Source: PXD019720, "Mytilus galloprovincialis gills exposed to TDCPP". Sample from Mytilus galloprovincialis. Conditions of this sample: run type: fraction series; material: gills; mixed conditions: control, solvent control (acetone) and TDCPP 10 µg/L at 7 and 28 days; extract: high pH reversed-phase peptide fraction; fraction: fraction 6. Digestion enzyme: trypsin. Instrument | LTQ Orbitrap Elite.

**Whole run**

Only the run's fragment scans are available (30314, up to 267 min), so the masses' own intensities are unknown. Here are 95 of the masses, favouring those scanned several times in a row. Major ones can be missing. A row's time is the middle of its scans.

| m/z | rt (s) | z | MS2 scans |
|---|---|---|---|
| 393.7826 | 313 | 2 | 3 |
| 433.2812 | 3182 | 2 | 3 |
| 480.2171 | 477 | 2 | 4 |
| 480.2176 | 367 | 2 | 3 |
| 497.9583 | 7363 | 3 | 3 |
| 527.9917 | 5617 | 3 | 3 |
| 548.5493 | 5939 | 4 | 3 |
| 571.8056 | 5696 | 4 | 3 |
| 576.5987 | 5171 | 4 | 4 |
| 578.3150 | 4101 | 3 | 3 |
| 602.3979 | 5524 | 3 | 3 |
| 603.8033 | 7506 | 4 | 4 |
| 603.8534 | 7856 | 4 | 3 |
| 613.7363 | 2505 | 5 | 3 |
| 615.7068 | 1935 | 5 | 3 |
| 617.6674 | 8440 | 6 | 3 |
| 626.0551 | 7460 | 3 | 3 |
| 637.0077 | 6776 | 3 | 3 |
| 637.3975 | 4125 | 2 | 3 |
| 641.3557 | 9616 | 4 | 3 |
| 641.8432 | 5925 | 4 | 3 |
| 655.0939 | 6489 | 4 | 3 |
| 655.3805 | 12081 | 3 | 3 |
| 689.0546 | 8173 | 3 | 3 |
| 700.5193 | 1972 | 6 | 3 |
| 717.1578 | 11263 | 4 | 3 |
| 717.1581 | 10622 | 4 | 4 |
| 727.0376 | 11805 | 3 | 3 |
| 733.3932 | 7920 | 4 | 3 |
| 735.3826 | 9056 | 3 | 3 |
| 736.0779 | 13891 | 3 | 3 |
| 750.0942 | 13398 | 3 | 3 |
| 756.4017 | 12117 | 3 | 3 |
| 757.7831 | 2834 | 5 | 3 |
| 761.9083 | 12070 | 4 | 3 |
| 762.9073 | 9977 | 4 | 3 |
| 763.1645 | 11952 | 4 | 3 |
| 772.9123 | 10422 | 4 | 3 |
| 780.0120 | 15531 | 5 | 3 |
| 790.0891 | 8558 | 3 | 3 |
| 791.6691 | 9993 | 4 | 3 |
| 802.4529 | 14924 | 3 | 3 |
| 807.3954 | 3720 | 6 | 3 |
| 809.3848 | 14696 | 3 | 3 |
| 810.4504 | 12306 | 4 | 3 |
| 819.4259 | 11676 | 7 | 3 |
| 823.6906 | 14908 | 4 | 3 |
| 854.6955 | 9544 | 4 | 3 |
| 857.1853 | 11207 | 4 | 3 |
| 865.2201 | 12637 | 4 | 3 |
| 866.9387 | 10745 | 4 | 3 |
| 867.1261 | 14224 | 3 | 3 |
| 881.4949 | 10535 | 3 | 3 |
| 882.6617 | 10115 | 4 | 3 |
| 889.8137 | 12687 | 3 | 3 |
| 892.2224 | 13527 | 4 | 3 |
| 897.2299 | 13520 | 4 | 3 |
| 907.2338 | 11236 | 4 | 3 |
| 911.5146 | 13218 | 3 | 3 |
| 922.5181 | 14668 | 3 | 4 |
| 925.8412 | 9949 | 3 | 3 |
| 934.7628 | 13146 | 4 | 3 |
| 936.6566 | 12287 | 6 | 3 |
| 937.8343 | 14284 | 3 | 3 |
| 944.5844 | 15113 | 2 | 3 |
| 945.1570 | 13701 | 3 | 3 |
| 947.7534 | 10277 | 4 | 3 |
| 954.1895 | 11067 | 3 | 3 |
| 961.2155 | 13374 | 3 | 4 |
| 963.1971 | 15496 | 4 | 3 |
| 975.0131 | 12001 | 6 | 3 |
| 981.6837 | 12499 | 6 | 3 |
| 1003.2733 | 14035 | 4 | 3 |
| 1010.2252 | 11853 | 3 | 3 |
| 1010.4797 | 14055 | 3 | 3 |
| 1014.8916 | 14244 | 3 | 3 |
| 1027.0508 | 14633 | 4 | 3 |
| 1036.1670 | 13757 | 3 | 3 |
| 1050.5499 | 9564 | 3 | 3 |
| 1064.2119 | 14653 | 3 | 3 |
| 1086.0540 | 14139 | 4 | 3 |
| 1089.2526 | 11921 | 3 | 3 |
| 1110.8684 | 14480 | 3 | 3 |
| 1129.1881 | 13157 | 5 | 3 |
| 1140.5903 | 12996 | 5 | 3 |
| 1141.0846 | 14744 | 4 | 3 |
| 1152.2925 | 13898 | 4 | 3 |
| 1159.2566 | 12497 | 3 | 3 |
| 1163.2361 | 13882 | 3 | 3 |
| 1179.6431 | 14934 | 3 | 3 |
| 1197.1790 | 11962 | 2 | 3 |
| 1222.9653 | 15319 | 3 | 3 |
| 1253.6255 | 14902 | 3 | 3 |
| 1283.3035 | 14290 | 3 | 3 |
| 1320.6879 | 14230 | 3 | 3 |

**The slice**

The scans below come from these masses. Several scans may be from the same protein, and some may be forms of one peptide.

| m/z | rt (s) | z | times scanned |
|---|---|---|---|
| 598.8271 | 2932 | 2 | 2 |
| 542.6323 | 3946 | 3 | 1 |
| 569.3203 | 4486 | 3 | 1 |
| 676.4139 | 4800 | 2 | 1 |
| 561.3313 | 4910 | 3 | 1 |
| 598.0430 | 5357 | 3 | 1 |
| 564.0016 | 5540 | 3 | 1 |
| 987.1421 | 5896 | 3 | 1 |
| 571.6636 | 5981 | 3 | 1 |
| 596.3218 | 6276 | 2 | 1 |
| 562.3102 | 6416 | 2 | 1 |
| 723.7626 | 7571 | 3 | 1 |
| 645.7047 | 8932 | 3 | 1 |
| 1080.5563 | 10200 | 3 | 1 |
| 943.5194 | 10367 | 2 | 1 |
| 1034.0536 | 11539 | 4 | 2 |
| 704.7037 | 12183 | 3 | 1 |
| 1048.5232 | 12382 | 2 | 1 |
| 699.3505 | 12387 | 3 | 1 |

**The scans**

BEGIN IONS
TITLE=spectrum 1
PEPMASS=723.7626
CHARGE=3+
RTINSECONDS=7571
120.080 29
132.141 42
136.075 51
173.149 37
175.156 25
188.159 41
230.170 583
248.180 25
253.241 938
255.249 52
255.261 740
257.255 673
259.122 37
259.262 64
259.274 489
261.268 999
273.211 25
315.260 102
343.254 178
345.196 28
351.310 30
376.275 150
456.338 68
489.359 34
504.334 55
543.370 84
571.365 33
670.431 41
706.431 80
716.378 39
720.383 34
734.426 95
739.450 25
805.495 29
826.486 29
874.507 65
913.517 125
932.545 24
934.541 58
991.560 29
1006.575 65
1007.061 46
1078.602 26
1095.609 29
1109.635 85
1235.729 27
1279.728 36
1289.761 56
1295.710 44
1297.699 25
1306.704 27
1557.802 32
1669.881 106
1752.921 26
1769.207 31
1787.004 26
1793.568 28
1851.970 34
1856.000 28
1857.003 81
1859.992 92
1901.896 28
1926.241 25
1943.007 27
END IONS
Peak identities:
* 376.275 = y1
* 504.334 = y3
* 734.426 = y5
* 1235.729 = y8
* 343.254 = b1
* 456.338 = b2
* 543.370 = b3
* 706.431 = b4
* 805.495 = b5
* 934.541 = b6
* 1078.602 = b8
* 315.260 = a1
* 136.075 = imm Y
* 230.170 = tag ion
Best hit: [TMT6plex]-ILSYVESGK[TMT6plex]TEGAK[TMT6plex], very likely
Source protein: Omega-crystallin (MGAL_10B070892, A0A8B6GTS1)

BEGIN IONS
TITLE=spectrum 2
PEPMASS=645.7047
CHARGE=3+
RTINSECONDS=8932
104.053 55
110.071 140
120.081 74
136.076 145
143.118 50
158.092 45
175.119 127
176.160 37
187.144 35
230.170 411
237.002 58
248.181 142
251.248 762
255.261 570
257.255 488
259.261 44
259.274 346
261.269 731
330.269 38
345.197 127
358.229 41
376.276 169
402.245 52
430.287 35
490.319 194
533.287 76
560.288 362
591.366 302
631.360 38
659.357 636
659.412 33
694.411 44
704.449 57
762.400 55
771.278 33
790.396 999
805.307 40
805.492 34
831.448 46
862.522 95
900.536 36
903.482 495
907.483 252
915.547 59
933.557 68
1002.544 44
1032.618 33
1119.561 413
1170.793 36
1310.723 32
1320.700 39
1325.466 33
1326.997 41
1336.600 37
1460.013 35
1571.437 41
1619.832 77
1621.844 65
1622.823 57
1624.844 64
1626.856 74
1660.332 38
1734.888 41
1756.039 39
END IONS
Peak identities:
* 376.276 = y1
* 490.319 = y2
* 591.366 = y3
* 704.449 = y4
* 805.492 = y5
* 862.522 = y6
* 933.557 = y7
* 1032.618 = y8
* 358.229 = b1
* 560.288 = b3
* 659.357 = b4
* 790.396 = b5
* 903.482 = b6
* 1002.544 = b7
* 915.547 = y7-H2O
* 631.360 = a4
* 762.400 = a5
* 104.053 = imm M
* 230.170 = tag ion
Best hit: [TMT6plex]-QSDVMIVAGTLTNK[TMT6plex], near certain
Source protein: NADH dehydrogenase (Ubiquinone) Fe-S protein 7 (MGAL_10B019377, A0A8B6H218)

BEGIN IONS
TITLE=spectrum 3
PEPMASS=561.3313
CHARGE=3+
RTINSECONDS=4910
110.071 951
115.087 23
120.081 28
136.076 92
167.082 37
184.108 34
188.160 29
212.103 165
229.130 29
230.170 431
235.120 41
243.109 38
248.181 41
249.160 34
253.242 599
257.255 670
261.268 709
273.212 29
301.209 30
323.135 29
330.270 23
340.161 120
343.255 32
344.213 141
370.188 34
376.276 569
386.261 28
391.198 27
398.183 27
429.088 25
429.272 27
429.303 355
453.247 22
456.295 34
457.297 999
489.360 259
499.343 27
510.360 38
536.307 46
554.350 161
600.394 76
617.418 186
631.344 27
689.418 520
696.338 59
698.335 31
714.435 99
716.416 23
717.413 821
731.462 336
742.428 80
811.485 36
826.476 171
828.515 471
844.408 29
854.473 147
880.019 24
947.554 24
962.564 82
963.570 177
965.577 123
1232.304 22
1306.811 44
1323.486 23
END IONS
Peak identities:
* 376.276 = y1
* 489.360 = y2
* 617.418 = y3
* 731.462 = y4
* 828.515 = y5
* 965.577 = y6
* 344.213 = b2
* 457.297 = b3
* 554.350 = b4
* 717.413 = b5
* 854.473 = b6
* 600.394 = y3-NH3
* 714.435 = y4-NH3
* 811.485 = y5-NH3
* 429.303 = a3
* 689.418 = a5
* 826.476 = a6
* 184.108 = int. PN-CO
* 212.103 = int. PN
* 235.120 = int. HP
* 243.109 = int. NQ
* 340.161 = int. PNQ
* 398.183 = int. PYH
* 453.247 = int. PNQI
* 110.071 = imm H
* 136.076 = imm Y
* 230.170 = tag ion
Best hit: [TMT6plex]-GGIPYHPNQIK[TMT6plex], near certain
Source protein: Malate dehydrogenase (MGAL_10B027065, A0A8B6F8Y8)

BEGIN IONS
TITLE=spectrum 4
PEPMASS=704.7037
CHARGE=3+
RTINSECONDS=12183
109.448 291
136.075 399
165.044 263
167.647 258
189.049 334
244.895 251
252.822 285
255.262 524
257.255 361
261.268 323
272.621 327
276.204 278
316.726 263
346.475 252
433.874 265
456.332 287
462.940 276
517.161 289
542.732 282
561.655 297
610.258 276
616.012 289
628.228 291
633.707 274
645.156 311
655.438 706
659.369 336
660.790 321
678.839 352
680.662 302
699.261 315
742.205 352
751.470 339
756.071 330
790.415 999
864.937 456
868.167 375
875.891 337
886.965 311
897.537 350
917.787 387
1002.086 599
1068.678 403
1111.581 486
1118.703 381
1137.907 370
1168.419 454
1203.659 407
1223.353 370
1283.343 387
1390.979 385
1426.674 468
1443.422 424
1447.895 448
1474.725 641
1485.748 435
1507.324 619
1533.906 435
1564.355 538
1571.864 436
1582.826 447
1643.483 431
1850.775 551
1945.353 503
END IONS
Peak identities: nothing assigned
Best hit: unknown

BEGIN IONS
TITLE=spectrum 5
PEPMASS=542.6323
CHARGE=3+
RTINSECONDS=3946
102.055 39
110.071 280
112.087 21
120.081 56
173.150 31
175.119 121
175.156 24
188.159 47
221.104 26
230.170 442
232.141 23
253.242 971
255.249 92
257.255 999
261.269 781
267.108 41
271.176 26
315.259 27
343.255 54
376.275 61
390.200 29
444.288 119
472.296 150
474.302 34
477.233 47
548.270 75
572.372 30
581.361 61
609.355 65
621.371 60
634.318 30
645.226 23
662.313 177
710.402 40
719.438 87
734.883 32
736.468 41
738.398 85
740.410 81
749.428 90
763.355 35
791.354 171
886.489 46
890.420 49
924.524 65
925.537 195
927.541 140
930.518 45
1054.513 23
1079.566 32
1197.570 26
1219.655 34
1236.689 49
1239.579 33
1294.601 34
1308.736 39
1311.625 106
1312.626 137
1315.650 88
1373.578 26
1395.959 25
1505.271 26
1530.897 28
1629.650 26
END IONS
Peak identities:
* 175.119 = y1
* 232.141 = y2
* 736.468 = y4
* 1236.689 = y9
* 390.200 = b1
* 477.233 = b2
* 548.270 = b3
* 662.313 = b4
* 791.354 = b5
* 890.420 = b6
* 572.372 = y3-NH3
* 719.438 = y4-NH3
* 1219.655 = y9-NH3
* 634.318 = a4
* 763.355 = a5
* 102.055 = imm E
* 112.087 = imm R-NH3
* 120.081 = imm F
* 230.170 = tag ion
Best hit: [TMT6plex]-C[Carbamidomethyl]SANEVFK[TMT6plex]GR, very likely
Source protein: Uncharacterized protein (MGAL_10B087800, A0A8B6HRU8)

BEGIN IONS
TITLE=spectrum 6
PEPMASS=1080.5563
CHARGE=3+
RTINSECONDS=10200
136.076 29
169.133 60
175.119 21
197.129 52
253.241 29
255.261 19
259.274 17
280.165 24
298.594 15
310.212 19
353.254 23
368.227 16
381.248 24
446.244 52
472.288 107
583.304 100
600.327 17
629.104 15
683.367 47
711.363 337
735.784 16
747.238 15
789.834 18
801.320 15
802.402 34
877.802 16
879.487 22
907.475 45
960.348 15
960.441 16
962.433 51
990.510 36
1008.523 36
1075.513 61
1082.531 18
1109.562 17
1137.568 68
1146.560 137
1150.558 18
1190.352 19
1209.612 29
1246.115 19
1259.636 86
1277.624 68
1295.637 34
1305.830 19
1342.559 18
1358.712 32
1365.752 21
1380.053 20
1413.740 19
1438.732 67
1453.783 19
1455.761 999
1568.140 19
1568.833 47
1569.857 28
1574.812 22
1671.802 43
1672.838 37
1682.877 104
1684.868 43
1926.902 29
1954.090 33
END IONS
Peak identities:
* 175.119 = y1
* 472.288 = y4
* 802.402 = y7
* 962.433 = y8
* 1075.513 = y9
* 1146.560 = y10
* 1259.636 = y11
* 1358.712 = y12
* 1455.761 = y13
* 1568.833 = y14
* 1682.877 = y15
* 446.244 = b2
* 583.304 = b3
* 711.363 = b4
* 907.475 = b6
* 1008.523 = b7
* 1137.568 = b8
* 1295.637 = b10
* 1671.802 = b13
* 368.227 = y3-NH3
* 1438.732 = y13-NH3
* 990.510 = b7-H2O
* 1277.624 = b10-H2O
* 683.367 = a4
* 879.487 = a6
* 169.133 = int. PV-CO
* 197.129 = int. PV
* 310.212 = int. IPV
* 381.248 = int. PVIA
* 136.076 = imm Y
Best hit: [TMT6plex]-TDHQPVTEASYVNIPVIALC[Carbamidomethyl]NTDSPLR, near certain
Source protein: Small ribosomal subunit protein uS2 (MGAL_10B014739, A0A8B6EKC0)

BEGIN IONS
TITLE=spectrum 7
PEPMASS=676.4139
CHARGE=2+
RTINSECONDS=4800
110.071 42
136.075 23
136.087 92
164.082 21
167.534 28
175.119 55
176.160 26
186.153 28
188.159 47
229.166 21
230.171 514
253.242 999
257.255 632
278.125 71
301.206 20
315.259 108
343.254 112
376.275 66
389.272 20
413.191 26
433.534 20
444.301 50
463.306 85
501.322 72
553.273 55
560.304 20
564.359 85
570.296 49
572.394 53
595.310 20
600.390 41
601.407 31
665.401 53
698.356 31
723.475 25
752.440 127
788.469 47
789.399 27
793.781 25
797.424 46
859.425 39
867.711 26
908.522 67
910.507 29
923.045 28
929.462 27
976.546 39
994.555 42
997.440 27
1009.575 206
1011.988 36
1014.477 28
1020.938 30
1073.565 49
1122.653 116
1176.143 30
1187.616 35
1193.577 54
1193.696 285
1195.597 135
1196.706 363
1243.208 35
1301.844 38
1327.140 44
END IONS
Peak identities:
* 376.275 = y1
* 463.306 = y2
* 564.359 = y3
* 665.401 = y4
* 752.440 = y5
* 908.522 = y7
* 1009.575 = y8
* 343.254 = b1
* 444.301 = b2
* 501.322 = b3
* 600.390 = b4
* 788.469 = b6
* 976.546 = b8
* 315.259 = a1
* 572.394 = a4
* 230.171 = tag ion
Best hit: [TMT6plex]-ITGVSTTSK[TMT6plex], near certain
Source protein: Ig-like domain-containing protein (MGAL_10B006191, A0A8B6BVF8)

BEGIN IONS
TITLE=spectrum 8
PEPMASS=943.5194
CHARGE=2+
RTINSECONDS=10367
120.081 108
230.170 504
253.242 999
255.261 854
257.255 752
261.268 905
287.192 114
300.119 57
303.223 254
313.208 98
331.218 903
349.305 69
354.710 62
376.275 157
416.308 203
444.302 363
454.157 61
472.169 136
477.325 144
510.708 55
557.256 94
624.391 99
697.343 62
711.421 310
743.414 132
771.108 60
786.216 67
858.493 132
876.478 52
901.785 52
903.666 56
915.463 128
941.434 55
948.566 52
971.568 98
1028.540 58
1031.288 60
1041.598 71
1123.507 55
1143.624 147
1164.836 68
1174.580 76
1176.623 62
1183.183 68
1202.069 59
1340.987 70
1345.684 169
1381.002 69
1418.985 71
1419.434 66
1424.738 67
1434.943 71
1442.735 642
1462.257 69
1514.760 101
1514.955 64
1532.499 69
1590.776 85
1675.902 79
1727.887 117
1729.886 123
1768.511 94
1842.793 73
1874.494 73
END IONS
Peak identities:
* 376.275 = y1
* 477.325 = y2
* 624.391 = y3
* 711.421 = y4
* 858.493 = y5
* 971.568 = y6
* 1143.624 = y8
* 1345.684 = y10
* 1442.735 = y11
* 331.218 = b1
* 444.302 = b2
* 743.414 = b5
* 915.463 = b7
* 1028.540 = b8
* 1424.738 = y11-H2O
* 303.223 = a1
* 416.308 = a2
* 300.119 = int. PSD
* 472.169 = int. PSDGD
* 120.081 = imm F
* 230.170 = tag ion
Best hit: [TMT6plex]-TIPSDGDLFSFTK[TMT6plex], near certain
Source protein: Omega-crystallin (MGAL_10B070892, A0A8B6GTS1)

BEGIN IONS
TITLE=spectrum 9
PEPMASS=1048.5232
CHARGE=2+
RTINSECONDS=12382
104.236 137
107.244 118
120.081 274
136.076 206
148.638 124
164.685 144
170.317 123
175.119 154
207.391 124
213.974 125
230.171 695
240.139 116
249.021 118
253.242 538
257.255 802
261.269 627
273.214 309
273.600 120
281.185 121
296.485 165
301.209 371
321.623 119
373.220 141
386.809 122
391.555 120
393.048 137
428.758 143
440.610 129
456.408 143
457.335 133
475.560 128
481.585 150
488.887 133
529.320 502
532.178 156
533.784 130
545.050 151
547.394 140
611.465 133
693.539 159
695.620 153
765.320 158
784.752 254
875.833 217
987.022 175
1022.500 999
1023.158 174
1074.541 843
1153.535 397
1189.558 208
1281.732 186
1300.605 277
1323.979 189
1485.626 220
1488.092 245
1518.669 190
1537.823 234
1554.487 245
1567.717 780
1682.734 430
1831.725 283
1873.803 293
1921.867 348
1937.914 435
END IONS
Peak identities:
* 175.119 = y1
* 373.220 = y3
* 1074.541 = y8
* 1189.558 = y9
* 1567.717 = y12
* 1682.734 = y13
* 301.209 = b1
* 529.320 = b3
* 1022.500 = b7
* 1153.535 = b8
* 1300.605 = b9
* 273.214 = a1
* 120.081 = imm F
* 136.076 = imm Y
* 230.171 = tag ion
Best hit: [TMT6plex]-ALDTNYDMFFYLPTR, near certain
Source protein: Uncharacterized protein (MGAL_10B087800, A0A8B6HRU8)

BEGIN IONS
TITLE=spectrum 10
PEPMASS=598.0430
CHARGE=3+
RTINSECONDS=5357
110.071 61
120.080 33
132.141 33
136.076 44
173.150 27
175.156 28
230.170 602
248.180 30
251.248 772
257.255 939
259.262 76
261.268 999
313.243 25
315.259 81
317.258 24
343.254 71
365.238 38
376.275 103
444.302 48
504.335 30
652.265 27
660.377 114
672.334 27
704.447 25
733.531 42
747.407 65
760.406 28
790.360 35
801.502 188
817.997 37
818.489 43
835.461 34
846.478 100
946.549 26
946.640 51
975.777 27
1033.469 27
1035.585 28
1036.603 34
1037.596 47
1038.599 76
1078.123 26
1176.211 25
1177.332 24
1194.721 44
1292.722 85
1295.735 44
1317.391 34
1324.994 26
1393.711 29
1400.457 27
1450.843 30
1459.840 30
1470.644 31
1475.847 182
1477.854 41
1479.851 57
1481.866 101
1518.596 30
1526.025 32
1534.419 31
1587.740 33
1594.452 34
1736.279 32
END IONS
Peak identities:
* 376.275 = y1
* 733.531 = y2
* 946.640 = y4
* 343.254 = b1
* 444.302 = b2
* 660.377 = b4
* 747.407 = b5
* 846.478 = b6
* 315.259 = a1
* 230.170 = tag ion
Best hit: [TMT6plex]-LTTDSVVNK[TMT6plex]K[TMT6plex], very likely
Source protein: Uncharacterized protein (MGAL_10B087800, A0A8B6HRU8)

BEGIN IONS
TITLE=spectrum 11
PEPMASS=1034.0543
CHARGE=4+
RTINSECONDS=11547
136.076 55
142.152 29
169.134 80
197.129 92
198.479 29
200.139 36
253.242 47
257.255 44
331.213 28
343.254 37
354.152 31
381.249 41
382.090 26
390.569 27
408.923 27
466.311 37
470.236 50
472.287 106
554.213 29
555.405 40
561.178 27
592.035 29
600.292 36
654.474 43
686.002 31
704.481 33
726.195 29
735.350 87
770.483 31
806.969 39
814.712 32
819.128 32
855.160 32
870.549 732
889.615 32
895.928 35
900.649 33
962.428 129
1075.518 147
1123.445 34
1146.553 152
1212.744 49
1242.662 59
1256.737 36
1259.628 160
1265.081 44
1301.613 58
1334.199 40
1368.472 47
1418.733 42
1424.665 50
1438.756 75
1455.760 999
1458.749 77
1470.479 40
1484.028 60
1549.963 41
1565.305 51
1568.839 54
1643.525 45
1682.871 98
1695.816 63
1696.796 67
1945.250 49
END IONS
Compared with scan 6, this peptide measures about 893.54 Da heavier. Recurring here: scan 6's y4, y8, y9, y10, y11, y13, y14 and y15.
Peak identities:
* 472.287 = y4
* 962.428 = y8
* 1075.518 = y9
* 1146.553 = y10
* 1259.628 = y11
* 1455.760 = y13
* 1568.839 = y14
* 1682.871 = y15
* 343.254 = b1
* 555.405 = b3
* 654.474 = b4
* 870.549 = b6
* 169.134 = int. PV-CO
* 197.129 = int. PV
* 381.249 = int. PVIA
* 470.236 = int. TDPR
* 735.350 = int. PRTDHQ
* 136.076 = imm Y
Best hit: [TMT6plex]-LLVVTDPRTDHQPVTEASYVNIPVIALC[Carbamidomethyl]NTDSPLR, very likely
Source protein: Small ribosomal subunit protein uS2 (MGAL_10B014739, A0A8B6EKC0)

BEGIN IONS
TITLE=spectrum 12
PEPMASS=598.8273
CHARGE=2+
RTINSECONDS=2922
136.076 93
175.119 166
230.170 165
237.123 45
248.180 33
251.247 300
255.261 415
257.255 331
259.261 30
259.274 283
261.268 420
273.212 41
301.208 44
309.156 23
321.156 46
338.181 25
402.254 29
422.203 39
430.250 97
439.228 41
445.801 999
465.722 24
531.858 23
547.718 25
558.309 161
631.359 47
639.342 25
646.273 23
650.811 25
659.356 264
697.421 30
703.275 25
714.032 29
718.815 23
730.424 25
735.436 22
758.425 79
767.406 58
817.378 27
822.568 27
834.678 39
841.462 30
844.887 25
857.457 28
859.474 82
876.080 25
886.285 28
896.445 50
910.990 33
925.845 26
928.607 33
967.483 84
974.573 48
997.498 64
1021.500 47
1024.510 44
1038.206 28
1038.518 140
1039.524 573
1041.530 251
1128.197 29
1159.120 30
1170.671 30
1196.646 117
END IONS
Peak identities:
* 175.119 = y1
* 338.181 = y2
* 439.228 = y3
* 639.342 = y5
* 767.406 = y6
* 896.445 = y7
* 301.208 = b1
* 430.250 = b2
* 558.309 = b3
* 659.356 = b4
* 758.425 = b5
* 859.474 = b6
* 321.156 = y2-NH3
* 422.203 = y3-NH3
* 841.462 = b6-H2O
* 273.212 = a1
* 402.254 = a2
* 631.359 = a4
* 730.424 = a5
* 1196.646 = precursor
* 136.076 = imm Y
* 230.170 = tag ion
Best hit: [TMT6plex]-AEQTVTYR, near certain
Source protein: Uncharacterized protein (MGAL_10B087800, A0A8B6HRU8)

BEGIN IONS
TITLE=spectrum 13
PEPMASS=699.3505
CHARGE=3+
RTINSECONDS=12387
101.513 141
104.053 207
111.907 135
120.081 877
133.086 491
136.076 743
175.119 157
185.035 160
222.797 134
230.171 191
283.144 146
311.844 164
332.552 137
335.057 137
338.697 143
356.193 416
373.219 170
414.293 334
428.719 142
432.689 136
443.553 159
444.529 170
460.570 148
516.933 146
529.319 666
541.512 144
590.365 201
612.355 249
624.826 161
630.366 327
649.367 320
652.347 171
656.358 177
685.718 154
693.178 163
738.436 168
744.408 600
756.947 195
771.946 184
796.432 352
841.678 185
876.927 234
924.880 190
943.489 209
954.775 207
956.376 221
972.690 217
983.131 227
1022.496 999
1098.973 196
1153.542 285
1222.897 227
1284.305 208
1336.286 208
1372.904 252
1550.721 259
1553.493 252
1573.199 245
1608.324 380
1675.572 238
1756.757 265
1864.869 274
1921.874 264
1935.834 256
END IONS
The same neutral mass as scan 9, in a different charge state and at about the same time. Recurring here: that scan's b3, b7, b8, y1 and y3.
Peak identities:
* 175.119 = y1
* 373.219 = y3
* 649.367 = y5
* 796.432 = y6
* 414.293 = b2
* 529.319 = b3
* 630.366 = b4
* 744.408 = b5
* 1022.496 = b7
* 1153.542 = b8
* 356.193 = y3-NH3
* 612.355 = b4-H2O
* 104.053 = imm M
* 120.081 = imm F
* 136.076 = imm Y
* 230.171 = tag ion
Best hit: [TMT6plex]-ALDTNYDMFFYLPTR, near certain
Source protein: Uncharacterized protein (MGAL_10B087800, A0A8B6HRU8)

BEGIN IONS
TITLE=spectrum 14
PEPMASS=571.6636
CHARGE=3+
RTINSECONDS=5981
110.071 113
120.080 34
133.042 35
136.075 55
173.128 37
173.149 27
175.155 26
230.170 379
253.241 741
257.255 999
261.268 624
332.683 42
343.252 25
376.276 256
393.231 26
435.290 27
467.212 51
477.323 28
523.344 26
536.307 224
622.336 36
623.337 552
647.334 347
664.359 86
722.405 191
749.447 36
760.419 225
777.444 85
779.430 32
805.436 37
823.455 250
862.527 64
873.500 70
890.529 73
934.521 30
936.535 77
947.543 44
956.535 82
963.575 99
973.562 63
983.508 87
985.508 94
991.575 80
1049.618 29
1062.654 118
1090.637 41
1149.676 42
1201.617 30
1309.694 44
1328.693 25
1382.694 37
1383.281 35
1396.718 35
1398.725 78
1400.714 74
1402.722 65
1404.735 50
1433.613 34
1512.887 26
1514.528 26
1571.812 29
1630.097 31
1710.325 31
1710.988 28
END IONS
Peak identities:
* 376.276 = y1
* 536.307 = y2
* 623.337 = y3
* 722.405 = y4
* 823.455 = y5
* 936.535 = y6
* 1049.618 = y7
* 393.231 = b1
* 664.359 = b3
* 332.683 = b3 2+
* 777.444 = b4
* 890.529 = b5
* 991.575 = b6
* 1090.637 = b7
* 805.436 = y5-H2O
* 647.334 = b3-NH3
* 760.419 = b4-NH3
* 873.500 = b5-NH3
* 973.562 = b6-H2O
* 749.447 = a4
* 862.527 = a5
* 963.575 = a6
* 1062.654 = a7
* 133.042 = imm C(cam)
* 136.075 = imm Y
* 230.170 = tag ion
Best hit: [TMT6plex]-YRDIITVSC[Carbamidomethyl]K[TMT6plex], near certain
Source protein: Uncharacterized protein (MGAL_10B087800, A0A8B6HRU8)

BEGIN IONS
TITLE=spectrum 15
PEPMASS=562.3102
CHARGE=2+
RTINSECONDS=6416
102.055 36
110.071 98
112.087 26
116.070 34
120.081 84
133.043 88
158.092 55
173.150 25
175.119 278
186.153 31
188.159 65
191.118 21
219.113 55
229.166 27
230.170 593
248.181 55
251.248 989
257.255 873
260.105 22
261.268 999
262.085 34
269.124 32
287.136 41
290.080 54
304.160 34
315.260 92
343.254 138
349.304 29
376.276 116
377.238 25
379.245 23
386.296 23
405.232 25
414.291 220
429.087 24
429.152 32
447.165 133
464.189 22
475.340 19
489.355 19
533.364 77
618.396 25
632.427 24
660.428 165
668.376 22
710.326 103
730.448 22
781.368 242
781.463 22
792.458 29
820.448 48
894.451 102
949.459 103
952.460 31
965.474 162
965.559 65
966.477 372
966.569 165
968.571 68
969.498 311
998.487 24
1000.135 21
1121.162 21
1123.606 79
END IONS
Peak identities:
* 175.119 = y1
* 304.160 = y2
* 464.189 = y3
* 710.326 = y5
* 781.368 = y6
* 343.254 = b1
* 414.291 = b2
* 660.428 = b4
* 820.448 = b5
* 158.092 = y1-NH3
* 287.136 = y2-NH3
* 447.165 = y3-NH3
* 315.260 = a1
* 386.296 = a2
* 533.364 = a3
* 792.458 = a5
* 1123.606 = precursor
* 102.055 = imm E
* 112.087 = imm R-NH3
* 120.081 = imm F
* 133.043 = imm C(cam)
* 230.170 = tag ion
Best hit: [TMT6plex]-LAFVC[Carbamidomethyl]ER, near certain
Source protein: Uncharacterized protein (MGAL_10B087800, A0A8B6HRU8)

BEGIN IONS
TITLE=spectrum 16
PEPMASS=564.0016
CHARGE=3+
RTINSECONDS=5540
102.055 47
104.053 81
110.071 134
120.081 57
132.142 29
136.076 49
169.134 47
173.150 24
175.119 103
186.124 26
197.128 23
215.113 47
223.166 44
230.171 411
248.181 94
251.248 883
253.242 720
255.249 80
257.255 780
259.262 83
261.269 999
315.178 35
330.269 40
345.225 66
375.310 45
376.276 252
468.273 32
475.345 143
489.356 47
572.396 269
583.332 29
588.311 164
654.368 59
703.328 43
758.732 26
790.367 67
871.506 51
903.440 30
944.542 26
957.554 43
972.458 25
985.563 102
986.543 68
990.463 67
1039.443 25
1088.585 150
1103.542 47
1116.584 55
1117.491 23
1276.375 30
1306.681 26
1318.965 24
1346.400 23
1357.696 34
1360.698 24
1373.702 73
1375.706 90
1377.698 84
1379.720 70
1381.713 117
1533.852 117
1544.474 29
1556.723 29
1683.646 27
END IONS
Peak identities:
* 175.119 = y1
* 345.225 = y3
* 588.311 = y5
* 703.328 = y6
* 790.367 = y7
* 903.440 = y8
* 215.113 = y2-NH3
* 972.458 = y9-H2O
* 102.055 = imm E
* 230.171 = tag ion
Best hit: [TMT6plex]-K[TMT6plex]LSLSDNEIGR, very likely
Source protein: Protein scribble (MGAL_10B017884, A0A8B6BT87)

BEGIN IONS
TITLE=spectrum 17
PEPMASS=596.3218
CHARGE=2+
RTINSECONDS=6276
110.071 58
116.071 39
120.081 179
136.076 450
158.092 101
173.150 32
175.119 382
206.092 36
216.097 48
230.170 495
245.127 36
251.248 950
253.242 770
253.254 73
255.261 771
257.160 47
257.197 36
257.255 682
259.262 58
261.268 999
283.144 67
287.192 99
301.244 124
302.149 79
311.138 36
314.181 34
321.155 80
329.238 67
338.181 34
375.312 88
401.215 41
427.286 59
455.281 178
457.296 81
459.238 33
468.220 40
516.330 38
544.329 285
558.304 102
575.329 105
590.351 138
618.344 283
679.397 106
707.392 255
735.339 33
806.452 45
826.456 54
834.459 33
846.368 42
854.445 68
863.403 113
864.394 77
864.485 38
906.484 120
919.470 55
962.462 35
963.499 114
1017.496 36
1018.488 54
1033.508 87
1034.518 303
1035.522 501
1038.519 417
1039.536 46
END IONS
Peak identities:
* 175.119 = y1
* 338.181 = y2
* 735.339 = y5
* 863.403 = y6
* 329.238 = b1
* 457.296 = b2
* 544.329 = b3
* 707.392 = b4
* 158.092 = y1-NH3
* 321.155 = y2-NH3
* 468.220 = y3-NH3
* 846.368 = y6-NH3
* 301.244 = a1
* 516.330 = a3
* 679.397 = a4
* 120.081 = imm F
* 136.076 = imm Y
* 230.170 = tag ion
Best hit: [TMT6plex]-VQSYFYR, near certain
Source protein: NADH dehydrogenase (Ubiquinone) Fe-S protein 7 (MGAL_10B019377, A0A8B6H218)

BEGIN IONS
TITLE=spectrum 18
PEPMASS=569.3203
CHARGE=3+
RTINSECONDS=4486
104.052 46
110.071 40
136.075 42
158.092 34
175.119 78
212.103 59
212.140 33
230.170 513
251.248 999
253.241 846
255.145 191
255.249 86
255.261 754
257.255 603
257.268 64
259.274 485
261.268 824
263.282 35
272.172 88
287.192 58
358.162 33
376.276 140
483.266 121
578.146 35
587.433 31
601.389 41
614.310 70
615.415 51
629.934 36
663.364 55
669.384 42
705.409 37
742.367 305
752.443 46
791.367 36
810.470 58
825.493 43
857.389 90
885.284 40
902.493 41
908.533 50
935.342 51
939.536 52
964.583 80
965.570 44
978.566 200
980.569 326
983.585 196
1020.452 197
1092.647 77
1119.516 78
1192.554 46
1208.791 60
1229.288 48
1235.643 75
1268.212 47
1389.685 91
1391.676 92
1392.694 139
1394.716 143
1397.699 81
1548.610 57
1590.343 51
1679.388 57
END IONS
Peak identities:
* 175.119 = y1
* 272.172 = y2
* 483.266 = y4
* 614.310 = y5
* 742.367 = y6
* 857.389 = y7
* 1020.452 = y8
* 1119.516 = y9
* 587.433 = b1
* 964.583 = b4
* 1092.647 = b5
* 158.092 = y1-NH3
* 255.145 = y2-NH3
* 104.052 = imm M
* 136.075 = imm Y
* 230.170 = tag ion
Best hit: [TMT6plex]-K[TMT6plex]VYDQMPNPR, near certain
Source protein: NADH dehydrogenase (Ubiquinone) Fe-S protein 7 (MGAL_10B019377, A0A8B6H218)

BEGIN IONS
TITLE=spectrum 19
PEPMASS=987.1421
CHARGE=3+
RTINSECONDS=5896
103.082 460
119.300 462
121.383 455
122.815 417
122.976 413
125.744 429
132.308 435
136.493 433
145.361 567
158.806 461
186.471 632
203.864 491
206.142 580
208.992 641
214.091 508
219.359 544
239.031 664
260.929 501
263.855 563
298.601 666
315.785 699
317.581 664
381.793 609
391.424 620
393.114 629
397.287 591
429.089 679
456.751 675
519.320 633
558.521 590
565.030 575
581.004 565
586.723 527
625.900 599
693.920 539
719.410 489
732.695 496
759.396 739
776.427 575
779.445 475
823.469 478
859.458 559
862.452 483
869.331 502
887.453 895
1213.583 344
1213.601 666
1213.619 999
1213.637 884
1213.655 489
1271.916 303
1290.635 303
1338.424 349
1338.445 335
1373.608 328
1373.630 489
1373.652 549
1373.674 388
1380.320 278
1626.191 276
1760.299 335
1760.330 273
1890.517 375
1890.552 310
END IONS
Peak identities:
* 1213.637 = y11
* 1373.652 = y12
* 759.396 = b4
* 887.453 = b5
* 1213.583 = b8-H2O
* 859.458 = a5
Best hit: [TMT6plex]-QWTNQPSC[Carbamidomethyl]QGAVC[Carbamidomethyl]PTATQVQNAQR, toss-up
Source protein: Uncharacterized protein (MGAL_10B087800, A0A8B6HRU8), if the peptide is right

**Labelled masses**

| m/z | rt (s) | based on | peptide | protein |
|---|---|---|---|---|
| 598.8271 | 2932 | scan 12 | [TMT6plex]-AEQTVTYR | Uncharacterized protein (A0A8B6HRU8) |
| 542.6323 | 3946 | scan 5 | [TMT6plex]-C[Carbamidomethyl]SANEVFK[TMT6plex]GR | Uncharacterized protein (A0A8B6HRU8) |
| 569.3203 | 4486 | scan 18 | [TMT6plex]-K[TMT6plex]VYDQMPNPR | NADH dehydrogenase (Ubiquinone) Fe-S protein 7 (A0A8B6H218) |
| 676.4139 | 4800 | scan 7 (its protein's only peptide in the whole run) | [TMT6plex]-ITGVSTTSK[TMT6plex] | Ig-like domain-containing protein (A0A8B6BVF8) (rests on one peptide) |
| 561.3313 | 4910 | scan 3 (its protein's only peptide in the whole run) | [TMT6plex]-GGIPYHPNQIK[TMT6plex] | Malate dehydrogenase (A0A8B6F8Y8) (rests on one peptide) |
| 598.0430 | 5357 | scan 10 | [TMT6plex]-LTTDSVVNK[TMT6plex]K[TMT6plex] | Uncharacterized protein (A0A8B6HRU8) |
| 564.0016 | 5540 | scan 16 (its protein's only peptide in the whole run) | [TMT6plex]-K[TMT6plex]LSLSDNEIGR | Protein scribble (A0A8B6BT87) (rests on one peptide) |
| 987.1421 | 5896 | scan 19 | [TMT6plex]-QWTNQPSC[Carbamidomethyl]QGAVC[Carbamidomethyl]PTATQVQNAQR (uncertain) | Uncharacterized protein (A0A8B6HRU8), if the peptide is right |
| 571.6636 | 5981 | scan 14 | [TMT6plex]-YRDIITVSC[Carbamidomethyl]K[TMT6plex] | Uncharacterized protein (A0A8B6HRU8) |
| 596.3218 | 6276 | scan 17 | [TMT6plex]-VQSYFYR | NADH dehydrogenase (Ubiquinone) Fe-S protein 7 (A0A8B6H218) |
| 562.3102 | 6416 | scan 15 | [TMT6plex]-LAFVC[Carbamidomethyl]ER | Uncharacterized protein (A0A8B6HRU8) |
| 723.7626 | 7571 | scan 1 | [TMT6plex]-ILSYVESGK[TMT6plex]TEGAK[TMT6plex] | Omega-crystallin (A0A8B6GTS1) |
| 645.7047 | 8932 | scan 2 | [TMT6plex]-QSDVMIVAGTLTNK[TMT6plex] | NADH dehydrogenase (Ubiquinone) Fe-S protein 7 (A0A8B6H218) |
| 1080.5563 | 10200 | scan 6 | [TMT6plex]-TDHQPVTEASYVNIPVIALC[Carbamidomethyl]NTDSPLR | Small ribosomal subunit protein uS2 (A0A8B6EKC0) |
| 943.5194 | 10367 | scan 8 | [TMT6plex]-TIPSDGDLFSFTK[TMT6plex] | Omega-crystallin (A0A8B6GTS1) |
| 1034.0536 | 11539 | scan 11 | [TMT6plex]-LLVVTDPRTDHQPVTEASYVNIPVIALC[Carbamidomethyl]NTDSPLR | Small ribosomal subunit protein uS2 (A0A8B6EKC0) |
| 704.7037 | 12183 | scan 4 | unlabelled | - |
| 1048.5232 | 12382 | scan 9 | [TMT6plex]-ALDTNYDMFFYLPTR | Uncharacterized protein (A0A8B6HRU8) |
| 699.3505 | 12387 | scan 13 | [TMT6plex]-ALDTNYDMFFYLPTR | Uncharacterized protein (A0A8B6HRU8) |

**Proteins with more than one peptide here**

- Scans 1 and 8: 2 peptides of Omega-crystallin (MGAL_10B070892, A0A8B6GTS1). These scans cover residues 138-150 and 348-361 of its 495 residues.
- Scans 2, 17 and 18: 3 peptides of NADH dehydrogenase (Ubiquinone) Fe-S protein 7 (MGAL_10B019377, A0A8B6H218). These scans cover residues 156-169, 176-185 and 267-273 of its 274 residues.
- Scans 5, 9, 10, 12, 13, 14 and 15: 6 peptides of Uncharacterized protein (MGAL_10B087800, A0A8B6HRU8). These scans cover residues 158-164, 551-560, 589-598, 1227-1234, 2119-2128 and 2445-2459 of its 2948 residues. Scan 19 may belong here too.
- Scans 6 and 11: 2 peptides of Small ribosomal subunit protein uS2 (MGAL_10B014739, A0A8B6EKC0). These scans cover residues 121-155 of its 302 residues.